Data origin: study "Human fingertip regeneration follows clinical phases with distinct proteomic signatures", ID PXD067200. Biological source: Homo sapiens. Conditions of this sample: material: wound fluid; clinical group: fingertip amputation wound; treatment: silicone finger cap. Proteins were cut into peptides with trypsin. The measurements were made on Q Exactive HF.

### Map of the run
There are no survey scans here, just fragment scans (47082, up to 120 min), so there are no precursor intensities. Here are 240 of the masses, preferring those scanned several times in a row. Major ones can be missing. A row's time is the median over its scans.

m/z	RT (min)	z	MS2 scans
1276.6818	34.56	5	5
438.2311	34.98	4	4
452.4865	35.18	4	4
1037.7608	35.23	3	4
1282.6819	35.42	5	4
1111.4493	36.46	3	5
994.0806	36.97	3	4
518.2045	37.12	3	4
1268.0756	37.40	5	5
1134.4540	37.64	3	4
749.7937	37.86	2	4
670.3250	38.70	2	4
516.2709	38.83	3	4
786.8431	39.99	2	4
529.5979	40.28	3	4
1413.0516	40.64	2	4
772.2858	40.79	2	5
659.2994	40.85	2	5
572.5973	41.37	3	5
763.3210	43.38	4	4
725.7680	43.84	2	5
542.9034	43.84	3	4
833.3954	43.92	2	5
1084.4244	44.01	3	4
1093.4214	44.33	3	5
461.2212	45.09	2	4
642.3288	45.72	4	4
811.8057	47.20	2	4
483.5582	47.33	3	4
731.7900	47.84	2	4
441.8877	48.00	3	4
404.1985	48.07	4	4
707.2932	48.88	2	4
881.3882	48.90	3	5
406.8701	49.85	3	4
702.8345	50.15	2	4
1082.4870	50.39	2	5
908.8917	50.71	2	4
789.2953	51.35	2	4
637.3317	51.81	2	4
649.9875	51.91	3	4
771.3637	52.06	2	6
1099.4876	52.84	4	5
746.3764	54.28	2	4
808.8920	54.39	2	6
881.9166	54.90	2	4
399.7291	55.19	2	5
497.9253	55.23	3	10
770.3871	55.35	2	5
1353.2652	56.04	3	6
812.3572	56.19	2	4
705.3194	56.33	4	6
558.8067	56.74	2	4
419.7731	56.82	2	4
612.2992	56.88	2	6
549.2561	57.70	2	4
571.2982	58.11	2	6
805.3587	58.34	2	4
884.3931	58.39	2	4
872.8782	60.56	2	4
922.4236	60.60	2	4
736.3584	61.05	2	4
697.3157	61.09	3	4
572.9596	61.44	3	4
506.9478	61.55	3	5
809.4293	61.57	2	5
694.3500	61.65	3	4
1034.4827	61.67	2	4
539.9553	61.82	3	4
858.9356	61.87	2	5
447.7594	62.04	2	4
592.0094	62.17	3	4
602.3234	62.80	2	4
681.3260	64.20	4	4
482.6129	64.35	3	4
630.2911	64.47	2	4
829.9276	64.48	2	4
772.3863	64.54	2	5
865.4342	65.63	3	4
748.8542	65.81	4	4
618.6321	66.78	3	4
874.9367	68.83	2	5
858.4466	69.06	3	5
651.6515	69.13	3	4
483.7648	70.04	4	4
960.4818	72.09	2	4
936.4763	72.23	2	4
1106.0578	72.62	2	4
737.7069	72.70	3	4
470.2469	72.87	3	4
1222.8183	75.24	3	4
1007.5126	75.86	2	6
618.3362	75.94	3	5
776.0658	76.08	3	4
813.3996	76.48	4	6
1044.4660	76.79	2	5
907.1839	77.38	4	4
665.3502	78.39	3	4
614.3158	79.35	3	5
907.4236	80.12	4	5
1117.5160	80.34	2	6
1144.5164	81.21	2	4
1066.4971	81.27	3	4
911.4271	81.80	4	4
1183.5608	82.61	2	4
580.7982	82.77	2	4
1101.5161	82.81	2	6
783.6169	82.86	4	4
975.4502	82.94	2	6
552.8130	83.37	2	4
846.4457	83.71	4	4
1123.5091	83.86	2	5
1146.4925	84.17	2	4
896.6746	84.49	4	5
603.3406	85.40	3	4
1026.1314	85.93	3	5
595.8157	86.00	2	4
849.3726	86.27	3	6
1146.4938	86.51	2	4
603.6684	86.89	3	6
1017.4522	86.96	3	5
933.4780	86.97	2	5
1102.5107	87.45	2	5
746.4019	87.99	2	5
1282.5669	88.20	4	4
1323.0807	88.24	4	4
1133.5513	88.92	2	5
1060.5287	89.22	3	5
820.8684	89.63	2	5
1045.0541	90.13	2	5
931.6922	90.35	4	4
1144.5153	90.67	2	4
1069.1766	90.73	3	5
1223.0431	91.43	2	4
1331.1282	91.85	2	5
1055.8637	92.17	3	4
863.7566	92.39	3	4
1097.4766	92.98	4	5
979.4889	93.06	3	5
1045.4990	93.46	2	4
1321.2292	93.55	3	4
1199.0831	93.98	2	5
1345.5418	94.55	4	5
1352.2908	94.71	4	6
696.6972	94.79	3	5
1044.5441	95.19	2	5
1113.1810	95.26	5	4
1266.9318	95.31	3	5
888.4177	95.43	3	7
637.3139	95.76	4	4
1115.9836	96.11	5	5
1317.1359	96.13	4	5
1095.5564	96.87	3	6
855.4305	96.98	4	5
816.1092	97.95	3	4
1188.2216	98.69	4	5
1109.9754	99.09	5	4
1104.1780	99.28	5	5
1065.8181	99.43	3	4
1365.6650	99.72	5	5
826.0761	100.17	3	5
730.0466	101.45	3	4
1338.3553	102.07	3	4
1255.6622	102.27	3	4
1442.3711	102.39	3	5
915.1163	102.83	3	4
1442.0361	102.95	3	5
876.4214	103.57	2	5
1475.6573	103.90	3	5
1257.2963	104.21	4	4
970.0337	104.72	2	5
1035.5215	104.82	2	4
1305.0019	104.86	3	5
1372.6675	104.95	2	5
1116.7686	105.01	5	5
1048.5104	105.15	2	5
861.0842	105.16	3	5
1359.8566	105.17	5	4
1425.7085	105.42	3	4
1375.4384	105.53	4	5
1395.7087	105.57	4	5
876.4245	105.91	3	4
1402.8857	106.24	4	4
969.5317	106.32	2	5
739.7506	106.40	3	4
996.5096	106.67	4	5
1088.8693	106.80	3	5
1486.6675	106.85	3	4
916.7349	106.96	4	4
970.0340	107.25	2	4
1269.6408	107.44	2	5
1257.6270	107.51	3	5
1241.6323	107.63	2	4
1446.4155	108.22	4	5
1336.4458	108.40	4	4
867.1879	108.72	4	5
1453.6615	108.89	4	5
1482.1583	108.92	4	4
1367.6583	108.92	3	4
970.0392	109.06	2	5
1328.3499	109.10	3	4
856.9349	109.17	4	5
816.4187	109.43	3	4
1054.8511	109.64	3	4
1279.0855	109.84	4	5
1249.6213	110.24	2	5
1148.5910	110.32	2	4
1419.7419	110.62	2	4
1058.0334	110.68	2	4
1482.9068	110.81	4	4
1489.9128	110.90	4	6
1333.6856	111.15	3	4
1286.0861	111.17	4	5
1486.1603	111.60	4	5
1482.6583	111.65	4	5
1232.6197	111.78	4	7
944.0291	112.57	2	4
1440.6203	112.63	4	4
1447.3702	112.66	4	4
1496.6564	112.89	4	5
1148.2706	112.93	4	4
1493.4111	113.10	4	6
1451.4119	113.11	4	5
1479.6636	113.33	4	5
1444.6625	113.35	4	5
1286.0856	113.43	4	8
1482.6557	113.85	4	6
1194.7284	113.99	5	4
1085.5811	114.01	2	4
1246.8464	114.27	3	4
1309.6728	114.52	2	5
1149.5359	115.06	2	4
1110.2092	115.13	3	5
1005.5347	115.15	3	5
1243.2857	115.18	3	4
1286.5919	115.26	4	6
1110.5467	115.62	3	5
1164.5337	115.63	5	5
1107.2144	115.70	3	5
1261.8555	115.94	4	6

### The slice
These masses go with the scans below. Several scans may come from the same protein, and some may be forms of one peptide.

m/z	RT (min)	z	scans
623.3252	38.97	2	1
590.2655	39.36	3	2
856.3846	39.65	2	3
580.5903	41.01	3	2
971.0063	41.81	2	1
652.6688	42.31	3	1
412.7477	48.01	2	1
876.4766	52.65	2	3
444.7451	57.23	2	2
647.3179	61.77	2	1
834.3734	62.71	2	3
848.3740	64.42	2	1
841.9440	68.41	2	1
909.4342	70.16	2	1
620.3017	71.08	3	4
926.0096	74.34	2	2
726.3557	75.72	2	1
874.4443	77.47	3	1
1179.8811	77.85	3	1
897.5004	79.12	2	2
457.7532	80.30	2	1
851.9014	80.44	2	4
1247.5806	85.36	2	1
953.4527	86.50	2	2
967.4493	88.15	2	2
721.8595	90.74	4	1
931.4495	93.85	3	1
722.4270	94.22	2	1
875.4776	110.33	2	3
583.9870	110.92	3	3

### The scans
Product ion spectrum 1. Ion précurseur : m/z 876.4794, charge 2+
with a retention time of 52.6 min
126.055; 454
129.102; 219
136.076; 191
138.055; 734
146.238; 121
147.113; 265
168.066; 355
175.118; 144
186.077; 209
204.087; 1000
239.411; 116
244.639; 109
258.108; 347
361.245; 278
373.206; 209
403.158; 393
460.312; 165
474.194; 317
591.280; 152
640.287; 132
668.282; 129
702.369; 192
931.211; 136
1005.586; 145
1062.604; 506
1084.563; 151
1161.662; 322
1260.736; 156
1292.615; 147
Best hit: EQYAVVGHSAHIVTLK
Match confidence: 0.99
Close rivals: n/a
Protein: Attractin (ATRN, O75882)
Assigned peaks: 129.102 is y1-H2O; 136.076 is Imm-Y; 147.113 is y1; 258.108 is b2; 361.245 is y3; 403.158 is b3-H2O; 460.312 is y4; 474.194 is b4-H2O; 591.280 is b5; 1005.586 is y9; 1062.604 is y10; 1161.662 is y11; 1260.736 is y12; 1292.615 is b12

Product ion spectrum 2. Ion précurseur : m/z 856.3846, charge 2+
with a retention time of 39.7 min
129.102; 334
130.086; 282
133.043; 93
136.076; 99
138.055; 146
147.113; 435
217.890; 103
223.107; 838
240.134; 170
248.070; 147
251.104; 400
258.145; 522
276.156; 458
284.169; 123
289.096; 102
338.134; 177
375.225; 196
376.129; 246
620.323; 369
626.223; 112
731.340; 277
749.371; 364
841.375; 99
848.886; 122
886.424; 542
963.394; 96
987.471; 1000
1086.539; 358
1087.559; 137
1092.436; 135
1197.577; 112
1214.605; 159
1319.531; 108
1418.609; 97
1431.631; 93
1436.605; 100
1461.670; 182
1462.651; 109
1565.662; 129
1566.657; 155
Best hit: SYSC[Carbamidomethyl]QVTHEGSTVEK
Match confidence: 0.99
Close rivals: n/a
Protein: Immunoglobulin lambda constant 2 (IGLC2, P0DOY2) (or a close relative)
Assigned peaks: 129.102 is y1-H2O; 130.086 is y1-NH3; 133.043 is Imm-C(cam); 136.076 is Imm-Y; 147.113 is y1; 223.107 is a2; 248.070 is internal SC[Carbamidomethyl]; 251.104 is b2; 258.145 is y2-H2O; 276.156 is y2; 289.096 is internal C[Carbamidomethyl]Q; 338.134 is b3; 375.225 is y3; 376.129 is internal SC[Carbamidomethyl]Q; 620.323 is y6; 626.223 is b5; 731.340 is y13^2; 749.371 is y7; 886.424 is y8; 963.394 is b8; 987.471 is y9; 1086.539 is y10; 1092.436 is b9; 1197.577 is y11-NH3; 1214.605 is y11; 1319.531 is b12-H2O; 1418.609 is b13-H2O; 1436.605 is b13; 1461.670 is y13; 1565.662 is b14; 1566.657 is b14+i

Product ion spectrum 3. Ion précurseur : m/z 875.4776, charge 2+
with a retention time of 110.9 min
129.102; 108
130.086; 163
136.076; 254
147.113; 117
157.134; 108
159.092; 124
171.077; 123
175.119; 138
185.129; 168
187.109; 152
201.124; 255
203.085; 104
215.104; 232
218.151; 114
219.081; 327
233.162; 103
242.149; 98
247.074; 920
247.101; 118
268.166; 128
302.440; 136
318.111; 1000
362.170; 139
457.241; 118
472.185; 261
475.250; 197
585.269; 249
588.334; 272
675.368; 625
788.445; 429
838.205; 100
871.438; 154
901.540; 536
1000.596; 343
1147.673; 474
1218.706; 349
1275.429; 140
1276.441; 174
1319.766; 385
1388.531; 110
Best hit: DMALTAFVLISLQEAK
Match confidence: 0.99
Close rivals: n/a
Protein: Complement C3 (C3, P01024)
Assigned peaks: 129.102 is y1-H2O; 130.086 is y1-NH3; 147.113 is y1; 157.134 is internal AL-CO; 185.129 is internal AL; 201.124 is y2-NH3; 203.085 is internal MA; 218.151 is y2; 219.081 is a2; 242.149 is internal LQ; 247.074 is b2; 318.111 is b3; 457.241 is y4-H2O; 475.250 is y4; 585.269 is b6-H2O; 588.334 is y5; 675.368 is y6; 788.445 is y7; 901.540 is y8; 1000.596 is y9; 1147.673 is y10; 1218.706 is y11; 1319.766 is y12

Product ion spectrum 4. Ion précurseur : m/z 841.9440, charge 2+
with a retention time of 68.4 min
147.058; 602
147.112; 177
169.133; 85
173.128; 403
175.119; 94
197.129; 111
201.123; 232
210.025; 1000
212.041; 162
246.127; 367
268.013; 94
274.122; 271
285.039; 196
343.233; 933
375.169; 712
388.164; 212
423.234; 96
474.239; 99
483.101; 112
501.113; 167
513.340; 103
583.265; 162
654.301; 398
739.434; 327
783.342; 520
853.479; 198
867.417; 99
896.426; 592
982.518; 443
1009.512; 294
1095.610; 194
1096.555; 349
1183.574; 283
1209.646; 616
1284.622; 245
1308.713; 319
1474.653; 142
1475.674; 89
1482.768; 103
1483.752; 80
Best hit: none found

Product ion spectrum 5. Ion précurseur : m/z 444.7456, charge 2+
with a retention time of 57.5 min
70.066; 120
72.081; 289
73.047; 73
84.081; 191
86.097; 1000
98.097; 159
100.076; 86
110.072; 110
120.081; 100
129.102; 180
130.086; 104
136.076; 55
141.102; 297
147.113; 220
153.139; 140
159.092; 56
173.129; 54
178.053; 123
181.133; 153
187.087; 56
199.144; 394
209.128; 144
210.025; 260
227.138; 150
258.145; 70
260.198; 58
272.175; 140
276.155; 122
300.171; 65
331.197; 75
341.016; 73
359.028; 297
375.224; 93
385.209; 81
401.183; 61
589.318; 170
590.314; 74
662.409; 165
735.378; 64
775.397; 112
Best hit: IWDVVEK
Match confidence: 0.99
Close rivals: n/a
Protein: Complement C3 (C3, P01024)
Assigned peaks: 72.081 is Imm-V; 84.081 is Imm-K-NH3; 86.097 is Imm-L/I; 129.102 is y1-H2O; 130.086 is y1-NH3; 147.113 is y1; 159.092 is Imm-W; 258.145 is y2-H2O; 272.175 is a2; 276.155 is y2; 300.171 is b2; 375.224 is y3; 401.183 is internal WDV; 589.318 is y5; 775.397 is y6

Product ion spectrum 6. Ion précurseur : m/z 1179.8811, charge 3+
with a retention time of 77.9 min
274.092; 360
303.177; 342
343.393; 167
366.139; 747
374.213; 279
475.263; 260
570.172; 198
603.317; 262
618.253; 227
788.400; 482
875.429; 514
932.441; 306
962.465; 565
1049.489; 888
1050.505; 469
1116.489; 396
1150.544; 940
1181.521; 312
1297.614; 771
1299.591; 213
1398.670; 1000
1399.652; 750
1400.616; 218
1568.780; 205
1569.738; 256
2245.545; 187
Best hit: ADIGC[Carbamidomethyl]TPGSGKDYAGVFSDAGLTFTSSSGQQTAQR
Match confidence: 0.90
Close rivals: n/a
Protein: Complement C3 (C3, P01024)
Assigned peaks: 303.177 is y2; 374.213 is y3; 475.263 is y4; 603.317 is y5; 618.253 is b6; 788.400 is y7; 875.429 is y8; 962.465 is y9; 1049.489 is y10; 1150.544 is y11; 1297.614 is y12; 1398.670 is y13; 1568.780 is y15

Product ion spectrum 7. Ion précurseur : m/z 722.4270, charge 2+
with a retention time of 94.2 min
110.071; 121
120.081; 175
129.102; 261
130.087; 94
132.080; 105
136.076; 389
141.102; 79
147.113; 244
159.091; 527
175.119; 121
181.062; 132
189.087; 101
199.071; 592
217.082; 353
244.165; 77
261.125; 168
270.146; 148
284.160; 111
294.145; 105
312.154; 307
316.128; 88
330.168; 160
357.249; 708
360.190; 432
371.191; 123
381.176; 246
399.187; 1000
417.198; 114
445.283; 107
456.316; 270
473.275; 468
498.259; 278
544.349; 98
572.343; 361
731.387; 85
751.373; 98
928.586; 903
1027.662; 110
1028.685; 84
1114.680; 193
Best hit: [Acetyl]-SSLSVPYVIVPLK
Match confidence: 0.85
Close rivals: n/a
Protein: Complement C3 (C3, P01024)
Assigned peaks: 129.102 is y1-H2O; 130.087 is y1-NH3; 136.076 is Imm-Y; 147.113 is y1; 189.087 is a2; 199.071 is b2-H2O; 217.082 is b2; 261.125 is internal PY; 284.160 is internal SVP; 312.154 is b3-H2O; 330.168 is b3; 357.249 is y3; 360.190 is internal VPY; 399.187 is b4-H2O; 417.198 is b4; 456.316 is y4; 473.275 is internal PYVI; 498.259 is b5-H2O; 572.343 is internal PYVIV; 928.586 is y8; 1027.662 is y9; 1114.680 is y10

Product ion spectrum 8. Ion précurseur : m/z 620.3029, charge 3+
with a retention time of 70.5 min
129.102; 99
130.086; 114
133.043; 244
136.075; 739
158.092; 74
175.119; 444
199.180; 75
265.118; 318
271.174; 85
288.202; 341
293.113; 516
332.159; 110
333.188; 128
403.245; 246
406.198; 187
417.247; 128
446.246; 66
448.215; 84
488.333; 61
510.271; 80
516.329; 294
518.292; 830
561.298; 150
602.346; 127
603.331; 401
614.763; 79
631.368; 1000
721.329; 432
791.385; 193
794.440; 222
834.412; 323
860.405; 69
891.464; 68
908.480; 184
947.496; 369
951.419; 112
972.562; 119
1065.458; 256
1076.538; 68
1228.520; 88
Best hit: [Formyl]-KVFLDC[Carbamidomethyl]C[Carbamidomethyl]NYITELR
Match confidence: 0.45
Close rivals: n/a
Protein: Complement C3 (C3, P01024), if the peptide is right
Assigned peaks: 129.102 is a1; 133.043 is Imm-C(cam); 136.075 is Imm-Y; 158.092 is y1-NH3; 175.119 is y1; 271.174 is y2-NH3; 288.202 is y2; 417.247 is y3; 518.292 is y4; 614.763 is b9^2; 631.368 is y5; 791.385 is b6; 794.440 is y6; 891.464 is y7-NH3; 908.480 is y7; 951.419 is b7; 1065.458 is b8; 1228.520 is b9

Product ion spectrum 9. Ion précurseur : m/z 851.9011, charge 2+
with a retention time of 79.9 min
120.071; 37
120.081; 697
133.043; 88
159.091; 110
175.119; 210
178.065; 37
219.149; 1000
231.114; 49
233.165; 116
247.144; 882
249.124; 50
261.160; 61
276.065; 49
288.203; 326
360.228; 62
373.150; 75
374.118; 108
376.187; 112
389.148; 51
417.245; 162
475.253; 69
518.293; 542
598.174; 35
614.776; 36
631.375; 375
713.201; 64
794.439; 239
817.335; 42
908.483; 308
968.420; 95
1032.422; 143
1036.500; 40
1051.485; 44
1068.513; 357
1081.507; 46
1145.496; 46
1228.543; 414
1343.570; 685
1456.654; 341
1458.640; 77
Best hit: VFLDC[Carbamidomethyl]C[Carbamidomethyl]NYITELR
Match confidence: 0.99
Close rivals: n/a
Protein: Complement C3 (C3, P01024)
Assigned peaks: 120.081 is Imm-F; 133.043 is Imm-C(cam); 175.119 is y1; 219.149 is a2; 233.165 is internal FL-CO; 247.144 is b2; 261.160 is internal FL; 276.065 is internal DC[Carbamidomethyl]; 288.203 is y2; 360.228 is b3; 376.187 is internal FLD; 389.148 is internal LDC[Carbamidomethyl]; 417.245 is y3; 475.253 is b4; 518.293 is y4; 598.174 is internal C[Carbamidomethyl]C[Carbamidomethyl]NY; 614.776 is y9^2; 631.375 is y5; 794.439 is y6; 908.483 is y7; 1051.485 is y8-NH3; 1068.513 is y8; 1228.543 is y9; 1343.570 is y10; 1456.654 is y11

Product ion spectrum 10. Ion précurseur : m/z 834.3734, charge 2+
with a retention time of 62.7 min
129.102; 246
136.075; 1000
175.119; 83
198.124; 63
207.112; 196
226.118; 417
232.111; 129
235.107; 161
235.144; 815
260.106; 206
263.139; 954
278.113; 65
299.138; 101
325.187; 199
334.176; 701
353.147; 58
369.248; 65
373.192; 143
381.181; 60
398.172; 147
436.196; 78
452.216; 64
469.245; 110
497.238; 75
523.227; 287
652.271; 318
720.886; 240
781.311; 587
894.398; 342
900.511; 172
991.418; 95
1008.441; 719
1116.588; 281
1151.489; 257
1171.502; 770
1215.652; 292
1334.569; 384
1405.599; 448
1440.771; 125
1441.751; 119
Best hit: VYAYYNLEESC[Carbamidomethyl]TR
Match confidence: 0.99
Close rivals: n/a
Protein: Complement C3 (C3, P01024)
Assigned peaks: 136.075 is Imm-Y; 175.119 is y1; 207.112 is internal YA-CO; 235.107 is internal YA; 235.144 is a2; 263.139 is b2; 278.113 is internal YN; 334.176 is b3; 398.172 is internal YAY; 436.196 is y3; 469.245 is a4; 497.238 is b4; 523.227 is y4; 652.271 is y5; 781.311 is y6; 894.398 is y7; 991.418 is y8-NH3; 1008.441 is y8; 1171.502 is y9; 1334.569 is y10; 1405.599 is y11

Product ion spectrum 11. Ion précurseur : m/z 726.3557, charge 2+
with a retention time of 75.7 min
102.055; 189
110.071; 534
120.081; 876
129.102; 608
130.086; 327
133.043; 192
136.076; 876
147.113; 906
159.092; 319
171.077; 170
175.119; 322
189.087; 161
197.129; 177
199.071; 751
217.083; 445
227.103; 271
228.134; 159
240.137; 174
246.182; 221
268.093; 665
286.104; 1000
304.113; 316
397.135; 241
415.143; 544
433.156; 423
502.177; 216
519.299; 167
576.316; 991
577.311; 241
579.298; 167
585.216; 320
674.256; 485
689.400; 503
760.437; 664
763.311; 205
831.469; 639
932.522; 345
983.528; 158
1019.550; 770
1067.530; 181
Best hit: [Formyl]-STSESTAALGC[Carbamidomethyl]LVK
Match confidence: 0.75
Close rivals: S[Formyl]TSESTAALGC[Carbamidomethyl]LVK (confidence 0.05)
Positional isomers that this scan does not fully resolve.
Protein: Immunoglobulin heavy constant gamma 2 (IGHG2, P01859) (or a close relative), if the peptide is right
Assigned peaks for the first candidate: 102.055 is Imm-E; 129.102 is y1-H2O; 130.086 is y1-NH3; 133.043 is Imm-C(cam); 147.113 is y1; 189.087 is a2; 199.071 is b2-H2O; 217.083 is b2; 246.182 is y2; 286.104 is b3-H2O; 304.113 is b3; 415.143 is b4-H2O; 433.156 is b4; 502.177 is b5-H2O; 519.299 is y4; 576.316 is y5; 674.256 is b7-H2O; 689.400 is y6; 760.437 is y7; 763.311 is b8; 831.469 is y8; 932.522 is y9; 1019.550 is y10

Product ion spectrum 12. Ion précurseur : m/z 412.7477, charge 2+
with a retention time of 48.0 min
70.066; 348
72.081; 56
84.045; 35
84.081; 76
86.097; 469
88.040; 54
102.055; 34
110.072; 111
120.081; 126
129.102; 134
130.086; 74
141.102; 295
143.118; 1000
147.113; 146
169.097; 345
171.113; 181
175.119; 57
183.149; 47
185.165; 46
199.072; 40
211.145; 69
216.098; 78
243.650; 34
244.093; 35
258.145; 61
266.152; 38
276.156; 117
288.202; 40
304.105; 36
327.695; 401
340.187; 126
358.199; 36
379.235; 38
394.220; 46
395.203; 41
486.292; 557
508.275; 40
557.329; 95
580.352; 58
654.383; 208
Best hit: GLPAPIEK
Match confidence: 0.99
Close rivals: n/a
Protein: Immunoglobulin heavy constant gamma 2 (IGHG2, P01859) (or a close relative)
Assigned peaks: 70.066 is Imm-P; 84.045 is Imm-E-H2O; 84.081 is Imm-K-NH3; 86.097 is Imm-L/I; 102.055 is Imm-E; 129.102 is y1-H2O; 130.086 is y1-NH3; 141.102 is internal PA-CO; 143.118 is a2; 147.113 is y1; 169.097 is internal PA; 171.113 is b2; 183.149 is internal LP-CO; 211.145 is internal LP; 243.650 is y4^2; 258.145 is y2-H2O; 266.152 is internal PAP; 276.156 is y2; 327.695 is y6^2; 340.187 is internal PIE; 379.235 is internal LPAP; 486.292 is y4; 508.275 is internal PAPIE; 557.329 is y5; 654.383 is y6

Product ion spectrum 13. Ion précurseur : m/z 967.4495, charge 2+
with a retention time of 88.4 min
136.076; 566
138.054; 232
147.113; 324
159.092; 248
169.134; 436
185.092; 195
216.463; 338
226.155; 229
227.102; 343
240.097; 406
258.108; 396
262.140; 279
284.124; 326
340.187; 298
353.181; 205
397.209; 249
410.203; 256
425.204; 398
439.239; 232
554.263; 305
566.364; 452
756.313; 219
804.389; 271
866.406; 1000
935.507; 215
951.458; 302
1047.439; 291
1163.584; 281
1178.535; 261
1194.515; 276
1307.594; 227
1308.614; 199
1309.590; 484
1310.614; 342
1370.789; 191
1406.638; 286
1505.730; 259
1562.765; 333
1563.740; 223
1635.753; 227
Best hit: TTPPMLDSDGSFFLYS[Formyl]K
Match confidence: 0.40
Close rivals: n/a
Protein: Immunoglobulin heavy constant gamma 2 (IGHG2, P01859) (or a close relative), if the peptide is right
Assigned peaks: 136.076 is Imm-Y; 147.113 is y1; 185.092 is b2-H2O; 262.140 is y2; 397.209 is b4; 425.204 is y3; 439.239 is internal PPML; 554.263 is internal PPMLD; 866.406 is y15^2; 1178.535 is y10; 1406.638 is y12

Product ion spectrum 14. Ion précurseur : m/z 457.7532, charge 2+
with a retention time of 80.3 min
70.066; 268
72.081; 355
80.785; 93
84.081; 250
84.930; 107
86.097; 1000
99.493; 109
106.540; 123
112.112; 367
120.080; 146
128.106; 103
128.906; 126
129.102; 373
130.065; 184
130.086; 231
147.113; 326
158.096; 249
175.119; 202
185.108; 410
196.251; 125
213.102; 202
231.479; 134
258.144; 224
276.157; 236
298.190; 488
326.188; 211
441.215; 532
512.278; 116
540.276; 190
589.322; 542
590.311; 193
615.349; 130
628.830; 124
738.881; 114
Compared with scan 5, the neutral mass is about 26.02 Da heavier. Recurring here: scan 5's y1, y2 and y5. Moved by the same mass: that scan's b2 to 326.188.
Best hit: [Delta:H(2)C(2)]-IWDVVEK
Match confidence: 0.90
Close rivals: n/a
Protein: Complement C3 (C3, P01024)
Assigned peaks: 72.081 is Imm-V; 84.081 is Imm-K-NH3; 86.097 is Imm-L/I; 112.112 is a1; 129.102 is y1-H2O; 130.086 is y1-NH3; 147.113 is y1; 258.144 is y2-H2O; 276.157 is y2; 298.190 is a2; 326.188 is b2; 441.215 is b3; 589.322 is y5

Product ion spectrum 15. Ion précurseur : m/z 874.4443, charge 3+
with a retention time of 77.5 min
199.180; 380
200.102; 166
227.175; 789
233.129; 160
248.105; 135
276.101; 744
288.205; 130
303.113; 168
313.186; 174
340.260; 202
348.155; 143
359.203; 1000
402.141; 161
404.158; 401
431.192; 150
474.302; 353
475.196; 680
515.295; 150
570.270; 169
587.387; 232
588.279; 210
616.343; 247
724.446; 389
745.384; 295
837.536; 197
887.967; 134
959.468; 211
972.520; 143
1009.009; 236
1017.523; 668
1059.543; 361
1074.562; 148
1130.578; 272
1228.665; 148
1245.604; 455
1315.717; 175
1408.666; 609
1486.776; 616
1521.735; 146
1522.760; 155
Best hit: [Carbamyl]-TMQALPYSTVGNSNNYLHLSVLR
Match confidence: 0.85
Close rivals: n/a
Protein: Complement C3 (C3, P01024)
Assigned peaks: 200.102 is internal QA; 248.105 is a2; 276.101 is b2; 288.205 is y2; 313.186 is internal QAL; 348.155 is internal PYS; 404.158 is b3; 474.302 is y4; 475.196 is b4; 570.270 is b5-H2O; 587.387 is y5; 588.279 is b5; 724.446 is y6; 837.536 is y7; 1009.009 is y18-NH3^2; 1017.523 is y18^2; 1228.665 is y10; 1315.717 is y11; 1486.776 is y13

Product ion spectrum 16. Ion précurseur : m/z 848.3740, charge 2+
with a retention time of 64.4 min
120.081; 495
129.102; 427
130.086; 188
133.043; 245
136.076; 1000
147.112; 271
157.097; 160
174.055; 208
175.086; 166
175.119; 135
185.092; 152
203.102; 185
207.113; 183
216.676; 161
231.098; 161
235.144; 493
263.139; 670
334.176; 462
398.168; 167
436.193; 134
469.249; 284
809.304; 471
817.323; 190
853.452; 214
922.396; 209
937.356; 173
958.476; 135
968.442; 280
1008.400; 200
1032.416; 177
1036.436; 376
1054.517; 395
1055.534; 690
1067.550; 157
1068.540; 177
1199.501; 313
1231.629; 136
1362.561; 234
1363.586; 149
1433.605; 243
Relative to scan 10, this peptide measures about 28.00 Da heavier. The peaks in common include scan 10's b2, b3, y1 and y3. Moved by the same mass: that scan's y6 to 809.304, y7 to 922.396, y8 to 1036.436, y9 to 1199.501, y10 to 1362.561.
Best hit: VYAYYNLEES[Formyl]C[Carbamidomethyl]TR
Match confidence: 0.75
Close rivals: VYAYYNLEESC[Carbamidomethyl]T[Formyl]R (confidence 0.10)
Positional isomers that this scan does not fully resolve.
Protein: Complement C3 (C3, P01024)
Assigned peaks for the first candidate: 133.043 is Imm-C(cam); 136.076 is Imm-Y; 175.119 is y1; 235.144 is a2; 263.139 is b2; 334.176 is b3; 398.168 is internal YAY; 436.193 is y3; 809.304 is y6; 922.396 is y7; 1036.436 is y8; 1199.501 is y9; 1362.561 is y10; 1433.605 is y11

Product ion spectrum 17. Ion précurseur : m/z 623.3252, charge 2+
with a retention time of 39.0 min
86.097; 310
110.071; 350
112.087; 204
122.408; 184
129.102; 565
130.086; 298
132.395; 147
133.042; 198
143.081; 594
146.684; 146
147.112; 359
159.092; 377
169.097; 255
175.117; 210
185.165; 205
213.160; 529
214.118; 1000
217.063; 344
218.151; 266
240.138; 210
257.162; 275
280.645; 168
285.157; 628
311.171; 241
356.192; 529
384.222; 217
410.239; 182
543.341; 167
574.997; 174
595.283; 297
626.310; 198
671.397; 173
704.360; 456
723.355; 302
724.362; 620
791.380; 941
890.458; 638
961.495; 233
Best hit: AAAAAVSGSAAAEAK
Match confidence: 0.99
Close rivals: n/a
Protein: Attractin (ATRN, O75882)
Assigned peaks: 129.102 is y1-H2O; 130.086 is y1-NH3; 143.081 is b2; 147.112 is y1; 214.118 is b3; 218.151 is y2; 257.162 is a4; 285.157 is b4; 356.192 is b5; 704.360 is y8; 791.380 is y9; 890.458 is y10; 961.495 is y11

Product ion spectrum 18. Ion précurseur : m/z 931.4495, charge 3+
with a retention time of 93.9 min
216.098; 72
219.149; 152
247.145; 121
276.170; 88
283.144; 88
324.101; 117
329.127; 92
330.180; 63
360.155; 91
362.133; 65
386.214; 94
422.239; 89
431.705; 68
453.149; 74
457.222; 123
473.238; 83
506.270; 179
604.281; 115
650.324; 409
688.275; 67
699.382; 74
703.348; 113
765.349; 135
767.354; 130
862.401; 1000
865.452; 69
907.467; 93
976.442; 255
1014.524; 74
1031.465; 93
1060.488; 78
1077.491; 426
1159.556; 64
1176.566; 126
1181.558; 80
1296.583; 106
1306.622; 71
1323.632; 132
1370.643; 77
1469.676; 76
Best hit: [Carbamyl]-YFKPGMPFDLMVFVTNPDGSPAYR
Match confidence: 0.30
Close rivals: YFK[Carbamyl]PGMPFDLMVFVTNPDGSPAYR (confidence 0.05)
Positional isomers that this scan does not fully resolve.
Protein: Complement C3 (C3, P01024), if the peptide is right
Assigned peaks for the first candidate: 216.098 is internal TN; 219.149 is internal VF-CO; 247.145 is internal VF; 276.170 is internal FK; 360.155 is internal PFD; 431.705 is y8^2; 473.238 is internal PFDL; 506.270 is y4; 604.281 is internal PFDLM; 650.324 is y6; 703.348 is y13-NH3^2; 765.349 is y7; 767.354 is b6; 862.401 is y8; 976.442 is y9; 1077.491 is y10; 1176.566 is y11; 1323.632 is y12; 1469.676 is b12

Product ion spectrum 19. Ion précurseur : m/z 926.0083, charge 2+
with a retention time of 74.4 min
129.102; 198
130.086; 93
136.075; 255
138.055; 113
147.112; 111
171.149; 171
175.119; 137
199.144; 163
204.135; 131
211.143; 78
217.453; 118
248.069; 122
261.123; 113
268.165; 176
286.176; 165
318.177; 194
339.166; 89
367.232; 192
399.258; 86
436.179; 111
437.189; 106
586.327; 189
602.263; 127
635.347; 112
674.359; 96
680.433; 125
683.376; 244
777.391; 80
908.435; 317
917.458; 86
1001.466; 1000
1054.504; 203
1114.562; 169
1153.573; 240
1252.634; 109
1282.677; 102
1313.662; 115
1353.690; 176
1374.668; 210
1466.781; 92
Best hit: VVSVLTVVHQD[Carbamidomethyl]WLNGK
Match confidence: 0.25
Close rivals: VVSVLTVVH[Carbamidomethyl]QDWLNGK (confidence 0.05)
Positional isomers that this scan does not fully resolve.
Protein: Immunoglobulin heavy constant gamma 2 (IGHG2, P01859), if the peptide is right
Assigned peaks for the first candidate: 129.102 is y1-H2O; 130.086 is y1-NH3; 147.112 is y1; 171.149 is a2; 199.144 is b2; 204.135 is y2; 268.165 is b3-H2O; 286.176 is b3; 318.177 is y3; 367.232 is b4-H2O; 399.258 is internal VSVL; 680.433 is b7-H2O; 917.458 is y7; 1054.504 is y8; 1153.573 is y9; 1252.634 is y10; 1353.690 is y11; 1466.781 is y12

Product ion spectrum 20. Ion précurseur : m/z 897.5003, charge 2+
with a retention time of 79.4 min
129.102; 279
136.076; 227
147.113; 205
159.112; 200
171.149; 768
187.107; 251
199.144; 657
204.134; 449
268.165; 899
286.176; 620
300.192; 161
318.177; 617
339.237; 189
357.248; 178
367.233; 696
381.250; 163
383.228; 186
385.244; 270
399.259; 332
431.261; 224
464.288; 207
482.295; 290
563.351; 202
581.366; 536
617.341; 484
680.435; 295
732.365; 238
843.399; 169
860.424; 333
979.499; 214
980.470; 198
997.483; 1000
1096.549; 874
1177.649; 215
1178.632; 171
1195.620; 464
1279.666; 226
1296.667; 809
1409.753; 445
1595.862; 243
Best hit: VVSVLTVVHQDWLNGK
Match confidence: 0.99
Close rivals: n/a
Protein: Immunoglobulin heavy constant gamma 2 (IGHG2, P01859)
Assigned peaks: 129.102 is y1-H2O; 147.113 is y1; 171.149 is a2; 187.107 is y2-NH3; 199.144 is b2; 204.134 is y2; 268.165 is b3-H2O; 286.176 is b3; 300.192 is internal SVL; 318.177 is y3; 357.248 is a4; 367.233 is b4-H2O; 385.244 is b4; 399.259 is internal VSVL; 431.261 is y4; 581.366 is b6-H2O; 617.341 is y5; 680.435 is b7-H2O; 732.365 is y6; 843.399 is y7-NH3; 860.424 is y7; 997.483 is y8; 1096.549 is y9; 1177.649 is b11; 1195.620 is y10; 1296.667 is y11; 1409.753 is y12; 1595.862 is y14

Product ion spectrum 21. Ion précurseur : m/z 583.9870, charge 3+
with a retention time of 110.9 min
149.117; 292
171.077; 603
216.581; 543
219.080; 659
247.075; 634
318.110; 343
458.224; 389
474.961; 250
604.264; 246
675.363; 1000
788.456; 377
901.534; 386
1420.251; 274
The same neutral mass as scan 3, at another charge and at about the same time. Shared peaks include that scan's b2, b3, y6, y7 and y8.
Best hit: DMALTAFVLISLQEAK
Match confidence: 0.90
Close rivals: n/a
Protein: Complement C3 (C3, P01024)
Assigned peaks: 219.080 is a2; 247.075 is b2; 318.110 is b3; 458.224 is y4-NH3; 675.363 is y6; 788.456 is y7; 901.534 is y8

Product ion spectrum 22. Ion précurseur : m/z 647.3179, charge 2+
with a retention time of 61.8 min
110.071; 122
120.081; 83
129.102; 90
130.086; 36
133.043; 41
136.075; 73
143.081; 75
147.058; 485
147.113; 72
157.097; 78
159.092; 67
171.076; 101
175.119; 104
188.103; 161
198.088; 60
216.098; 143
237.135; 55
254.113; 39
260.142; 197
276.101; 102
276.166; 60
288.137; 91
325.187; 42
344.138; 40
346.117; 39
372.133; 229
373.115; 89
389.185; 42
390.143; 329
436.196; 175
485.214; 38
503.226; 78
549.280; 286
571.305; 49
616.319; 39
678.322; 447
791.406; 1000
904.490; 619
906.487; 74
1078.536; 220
Best hit: unknown

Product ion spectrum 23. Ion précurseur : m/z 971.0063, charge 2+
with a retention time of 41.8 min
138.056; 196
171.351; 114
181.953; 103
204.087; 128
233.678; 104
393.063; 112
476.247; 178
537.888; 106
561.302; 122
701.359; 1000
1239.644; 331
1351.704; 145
Best hit: unknown

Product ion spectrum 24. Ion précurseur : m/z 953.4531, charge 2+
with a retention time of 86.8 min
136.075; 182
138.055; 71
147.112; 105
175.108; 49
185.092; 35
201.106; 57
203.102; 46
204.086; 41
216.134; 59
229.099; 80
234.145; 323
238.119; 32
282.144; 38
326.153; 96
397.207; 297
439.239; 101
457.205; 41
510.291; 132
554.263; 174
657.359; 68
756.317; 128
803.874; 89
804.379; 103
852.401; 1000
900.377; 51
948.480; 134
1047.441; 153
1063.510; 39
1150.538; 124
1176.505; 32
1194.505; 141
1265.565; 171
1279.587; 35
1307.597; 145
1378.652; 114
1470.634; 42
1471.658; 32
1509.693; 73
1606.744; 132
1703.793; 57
Best hit: TTPPMLDSDGSFFLYSK
Match confidence: 0.99
Close rivals: n/a
Protein: Immunoglobulin heavy constant gamma 2 (IGHG2, P01859) (or a close relative)
Assigned peaks: 136.075 is Imm-Y; 147.112 is y1; 175.108 is a2; 185.092 is b2-H2O; 201.106 is internal PM-CO; 203.102 is b2; 216.134 is y2-H2O; 229.099 is internal PM; 234.145 is y2; 282.144 is b3-H2O; 326.153 is internal PPM; 397.207 is b4; 439.239 is internal PPML; 510.291 is y4; 554.263 is internal PPMLD; 657.359 is y5; 803.874 is y14^2; 804.379 is y14^2+i; 852.401 is y15^2; 948.480 is y8; 1063.510 is y9; 1150.538 is y10; 1265.565 is y11; 1378.652 is y12; 1509.693 is b14; 1606.744 is y14; 1703.793 is y15

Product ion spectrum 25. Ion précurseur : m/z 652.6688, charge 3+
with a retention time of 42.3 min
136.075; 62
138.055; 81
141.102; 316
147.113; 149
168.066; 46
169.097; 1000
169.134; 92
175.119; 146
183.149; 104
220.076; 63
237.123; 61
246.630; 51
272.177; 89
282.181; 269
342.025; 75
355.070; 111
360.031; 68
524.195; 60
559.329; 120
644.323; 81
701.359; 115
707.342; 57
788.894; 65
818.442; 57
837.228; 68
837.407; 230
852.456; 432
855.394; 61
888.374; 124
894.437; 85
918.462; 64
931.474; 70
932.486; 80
Best hit: [Delta:H(2)C(2)]-AALKTASDFISKM[Oxidation]DYPR
Match confidence: 0.30
Close rivals: n/a
Protein: Gelsolin (GSN, Q3SX14, Bos taurus), a common contaminant, if the peptide is right
Assigned peaks: 136.075 is Imm-Y; 141.102 is a2; 169.097 is b2; 175.119 is y1; 272.177 is y2; 282.181 is b3; 894.437 is y15^2; 931.474 is b9; 932.486 is b9+i

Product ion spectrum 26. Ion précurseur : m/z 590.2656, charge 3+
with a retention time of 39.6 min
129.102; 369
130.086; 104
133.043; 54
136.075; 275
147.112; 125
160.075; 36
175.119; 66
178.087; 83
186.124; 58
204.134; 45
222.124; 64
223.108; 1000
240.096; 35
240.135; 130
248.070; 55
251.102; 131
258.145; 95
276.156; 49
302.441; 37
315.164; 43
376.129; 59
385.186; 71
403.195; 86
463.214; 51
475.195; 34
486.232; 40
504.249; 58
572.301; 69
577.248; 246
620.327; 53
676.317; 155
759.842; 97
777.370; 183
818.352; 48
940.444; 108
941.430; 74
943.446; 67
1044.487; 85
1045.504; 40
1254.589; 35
Best hit: SYSC[Carbamidomethyl]QVTH[Carbamidomethyl]EGSTVEK
Match confidence: 0.25
Close rivals: SYSC[Carbamidomethyl]QVTHE[Carbamidomethyl]GSTVEK (confidence 0.15)
Positional isomers that this scan does not fully resolve.
Protein: Immunoglobulin lambda constant 2 (IGLC2, P0DOY2) (or a close relative), if the peptide is right
Assigned peaks for the first candidate: 129.102 is y1-H2O; 130.086 is y1-NH3; 133.043 is Imm-C(cam); 136.075 is Imm-Y; 147.112 is y1; 223.108 is a2; 248.070 is internal SC[Carbamidomethyl]; 251.102 is b2; 258.145 is y2-H2O; 276.156 is y2; 376.129 is internal SC[Carbamidomethyl]Q; 463.214 is y8-H2O^2; 475.195 is internal SC[Carbamidomethyl]QV; 620.327 is y6; 759.842 is y13^2; 943.446 is y8; 1044.487 is y9; 1254.589 is y11-NH3

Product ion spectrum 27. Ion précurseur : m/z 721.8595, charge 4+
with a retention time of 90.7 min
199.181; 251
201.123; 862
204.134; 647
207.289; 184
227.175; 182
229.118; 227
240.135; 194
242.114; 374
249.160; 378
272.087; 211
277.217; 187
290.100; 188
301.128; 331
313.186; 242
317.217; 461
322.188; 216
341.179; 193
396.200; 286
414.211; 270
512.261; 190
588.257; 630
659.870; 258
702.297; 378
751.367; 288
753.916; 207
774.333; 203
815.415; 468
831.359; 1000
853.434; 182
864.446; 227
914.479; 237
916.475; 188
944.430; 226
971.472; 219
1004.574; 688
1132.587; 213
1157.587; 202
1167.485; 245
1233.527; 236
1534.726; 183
Best hit: not identified

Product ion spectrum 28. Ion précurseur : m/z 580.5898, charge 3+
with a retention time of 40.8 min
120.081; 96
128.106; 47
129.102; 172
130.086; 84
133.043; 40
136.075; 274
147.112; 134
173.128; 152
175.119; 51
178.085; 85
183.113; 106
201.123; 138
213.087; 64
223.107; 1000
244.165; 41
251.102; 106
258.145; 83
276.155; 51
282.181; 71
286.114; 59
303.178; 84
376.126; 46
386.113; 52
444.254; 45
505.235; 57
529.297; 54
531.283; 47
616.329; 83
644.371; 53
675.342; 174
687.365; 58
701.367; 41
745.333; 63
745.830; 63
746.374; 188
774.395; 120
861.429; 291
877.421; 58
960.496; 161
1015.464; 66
Best hit: SYSC[Carbamidomethyl]QVTHEGS[Formyl]TVEK
Match confidence: 0.15
Close rivals: SYSC[Carbamidomethyl]QVTHEGST[Formyl]VEK (confidence 0.10); SYSC[Carbamidomethyl]QVT[Formyl]HEGSTVEK (confidence 0.10)
Positional isomers that this scan does not fully resolve.
Protein: Immunoglobulin lambda constant 2 (IGLC2, P0DOY2) (or a close relative), if the peptide is right
Assigned peaks for the first candidate: 129.102 is y1-H2O; 130.086 is y1-NH3; 133.043 is Imm-C(cam); 136.075 is Imm-Y; 147.112 is y1; 223.107 is a2; 251.102 is b2; 258.145 is y2-H2O; 276.155 is y2; 376.126 is internal SC[Carbamidomethyl]Q; 745.333 is y13^2; 745.830 is y13^2+i; 1015.464 is y9

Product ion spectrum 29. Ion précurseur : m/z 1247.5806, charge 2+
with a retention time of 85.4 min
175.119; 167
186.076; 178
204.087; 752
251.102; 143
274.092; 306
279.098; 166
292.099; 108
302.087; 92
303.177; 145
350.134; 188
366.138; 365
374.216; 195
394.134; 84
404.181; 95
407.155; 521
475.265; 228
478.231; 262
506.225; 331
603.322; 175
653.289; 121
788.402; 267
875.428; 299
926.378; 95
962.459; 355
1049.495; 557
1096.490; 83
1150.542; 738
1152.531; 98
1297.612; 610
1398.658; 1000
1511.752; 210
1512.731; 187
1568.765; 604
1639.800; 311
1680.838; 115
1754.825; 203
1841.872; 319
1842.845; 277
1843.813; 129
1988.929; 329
Relative to scan 6, the neutral mass is about 1043.47 Da lighter. The peaks in common include scan 6's y7, y8, y9, y10, y11, y12, y13 and y15.
Best hit: DYAGVFSDAGLTFTSSSGQQTAQR
Match confidence: 0.99
Close rivals: n/a
Protein: Complement C3 (C3, P01024)
Assigned peaks: 175.119 is y1; 251.102 is a2; 279.098 is b2; 303.177 is y2; 350.134 is b3; 374.216 is y3; 407.155 is b4; 475.265 is y4; 478.231 is a5; 506.225 is b5; 603.322 is y5; 653.289 is b6; 788.402 is y7; 875.428 is y8; 926.378 is b9; 962.459 is y9; 1049.495 is y10; 1096.490 is b11; 1150.542 is y11; 1297.612 is y12; 1398.658 is y13; 1511.752 is y14; 1568.765 is y15; 1639.800 is y16; 1754.825 is y17; 1841.872 is y18; 1988.929 is y19

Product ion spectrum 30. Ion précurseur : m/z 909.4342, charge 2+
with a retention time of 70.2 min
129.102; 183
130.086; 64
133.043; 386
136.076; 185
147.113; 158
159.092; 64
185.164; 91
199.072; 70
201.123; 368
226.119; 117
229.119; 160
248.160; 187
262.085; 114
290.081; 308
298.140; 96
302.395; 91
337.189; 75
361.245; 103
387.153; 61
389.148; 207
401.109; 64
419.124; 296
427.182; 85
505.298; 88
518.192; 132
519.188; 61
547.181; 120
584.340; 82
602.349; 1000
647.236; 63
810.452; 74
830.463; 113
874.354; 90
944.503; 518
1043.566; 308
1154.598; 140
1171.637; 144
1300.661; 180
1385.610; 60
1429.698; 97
Best hit: DIC[Carbamidomethyl]EEQVNS[Formyl]LPGSITK
Match confidence: 0.90
Close rivals: n/a
Protein: Complement C3 (C3, P01024)
Assigned peaks: 129.102 is y1-H2O; 130.086 is y1-NH3; 133.043 is Imm-C(cam); 147.113 is y1; 201.123 is a2; 229.119 is b2; 248.160 is y2; 262.085 is internal C[Carbamidomethyl]E-CO; 290.081 is internal C[Carbamidomethyl]E; 361.245 is y3; 387.153 is internal EEQ; 389.148 is b3; 401.109 is internal C[Carbamidomethyl]EE-H2O; 419.124 is internal C[Carbamidomethyl]EE; 505.298 is y5; 518.192 is b4; 547.181 is internal C[Carbamidomethyl]EEQ; 584.340 is y6-H2O; 602.349 is y6; 647.236 is b5; 830.463 is y8; 874.354 is b7; 944.503 is y9; 1043.566 is y10; 1154.598 is y11-NH3; 1171.637 is y11; 1300.661 is y12; 1429.698 is y13

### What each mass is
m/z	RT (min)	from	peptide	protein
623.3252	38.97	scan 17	AAAAAVSGSAAAEAK	ATRN
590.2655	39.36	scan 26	SYSC[Carbamidomethyl]QVTH[Carbamidomethyl]EGSTVEK (only a guess)	IGLC2 (or a close relative), if the peptide is right
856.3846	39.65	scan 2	SYSC[Carbamidomethyl]QVTHEGSTVEK	IGLC2 (or a close relative)
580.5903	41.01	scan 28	SYSC[Carbamidomethyl]QVTHEGS[Formyl]TVEK (only a guess)	IGLC2 (or a close relative), if the peptide is right
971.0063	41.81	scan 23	unassigned	-
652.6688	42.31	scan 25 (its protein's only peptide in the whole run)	[Delta:H(2)C(2)]-AALKTASDFISKM[Oxidation]DYPR (only a guess)	GSN of Bos taurus, a contaminant, if the peptide is right (rests on one peptide)
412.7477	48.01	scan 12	GLPAPIEK	IGHG2 (or a close relative)
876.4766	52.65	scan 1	EQYAVVGHSAHIVTLK	ATRN
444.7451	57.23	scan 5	IWDVVEK	C3
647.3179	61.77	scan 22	unassigned	-
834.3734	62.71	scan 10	VYAYYNLEESC[Carbamidomethyl]TR	C3
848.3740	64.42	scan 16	VYAYYNLEES[Formyl]C[Carbamidomethyl]TR (site uncertain)	C3
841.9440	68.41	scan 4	unassigned	-
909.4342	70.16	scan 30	DIC[Carbamidomethyl]EEQVNS[Formyl]LPGSITK	C3
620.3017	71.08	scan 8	[Formyl]-KVFLDC[Carbamidomethyl]C[Carbamidomethyl]NYITELR (only a guess)	C3, if the peptide is right
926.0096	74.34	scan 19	VVSVLTVVHQD[Carbamidomethyl]WLNGK (only a guess)	IGHG2, if the peptide is right
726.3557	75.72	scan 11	[Formyl]-STSESTAALGC[Carbamidomethyl]LVK (uncertain)	IGHG2 (or a close relative), if the peptide is right
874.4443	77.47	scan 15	[Carbamyl]-TMQALPYSTVGNSNNYLHLSVLR	C3
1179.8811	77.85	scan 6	ADIGC[Carbamidomethyl]TPGSGKDYAGVFSDAGLTFTSSSGQQTAQR	C3
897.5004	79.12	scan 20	VVSVLTVVHQDWLNGK	IGHG2
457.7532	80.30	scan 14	[Delta:H(2)C(2)]-IWDVVEK	C3
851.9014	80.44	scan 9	VFLDC[Carbamidomethyl]C[Carbamidomethyl]NYITELR	C3
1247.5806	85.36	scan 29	DYAGVFSDAGLTFTSSSGQQTAQR	C3
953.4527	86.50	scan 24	TTPPMLDSDGSFFLYSK	IGHG2 (or a close relative)
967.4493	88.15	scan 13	TTPPMLDSDGSFFLYS[Formyl]K (only a guess)	IGHG2 (or a close relative), if the peptide is right
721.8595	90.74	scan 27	unassigned	-
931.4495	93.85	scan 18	[Carbamyl]-YFKPGMPFDLMVFVTNPDGSPAYR (only a guess)	C3, if the peptide is right
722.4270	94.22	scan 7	[Acetyl]-SSLSVPYVIVPLK	C3
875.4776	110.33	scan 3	DMALTAFVLISLQEAK	C3
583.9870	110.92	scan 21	DMALTAFVLISLQEAK	C3

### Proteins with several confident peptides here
- Scans 1 and 17: 2 peptides of Attractin (ATRN, O75882). These scans cover residues 85-99 and 440-455 of its 1429 residues.
- Scans 3, 5, 6, 7, 9, 10, 14, 15, 16, 21, 29 and 30: 9 peptides of Complement C3 (C3, P01024). These scans cover residues 440-462, 616-657, 723-735, 892-904, 1140-1171 and 1479-1491 of its 1663 residues. Scans 8 and 18 may belong here too.
- Scans 12, 20 and 24: 3 peptides of Immunoglobulin heavy constant gamma 2 (IGHG2, P01859). These scans cover residues 181-196, 206-213 and 272-288 of its 395 residues. 2 of the peptides could also come from a close relative. Scans 11, 13 and 19 may belong here too.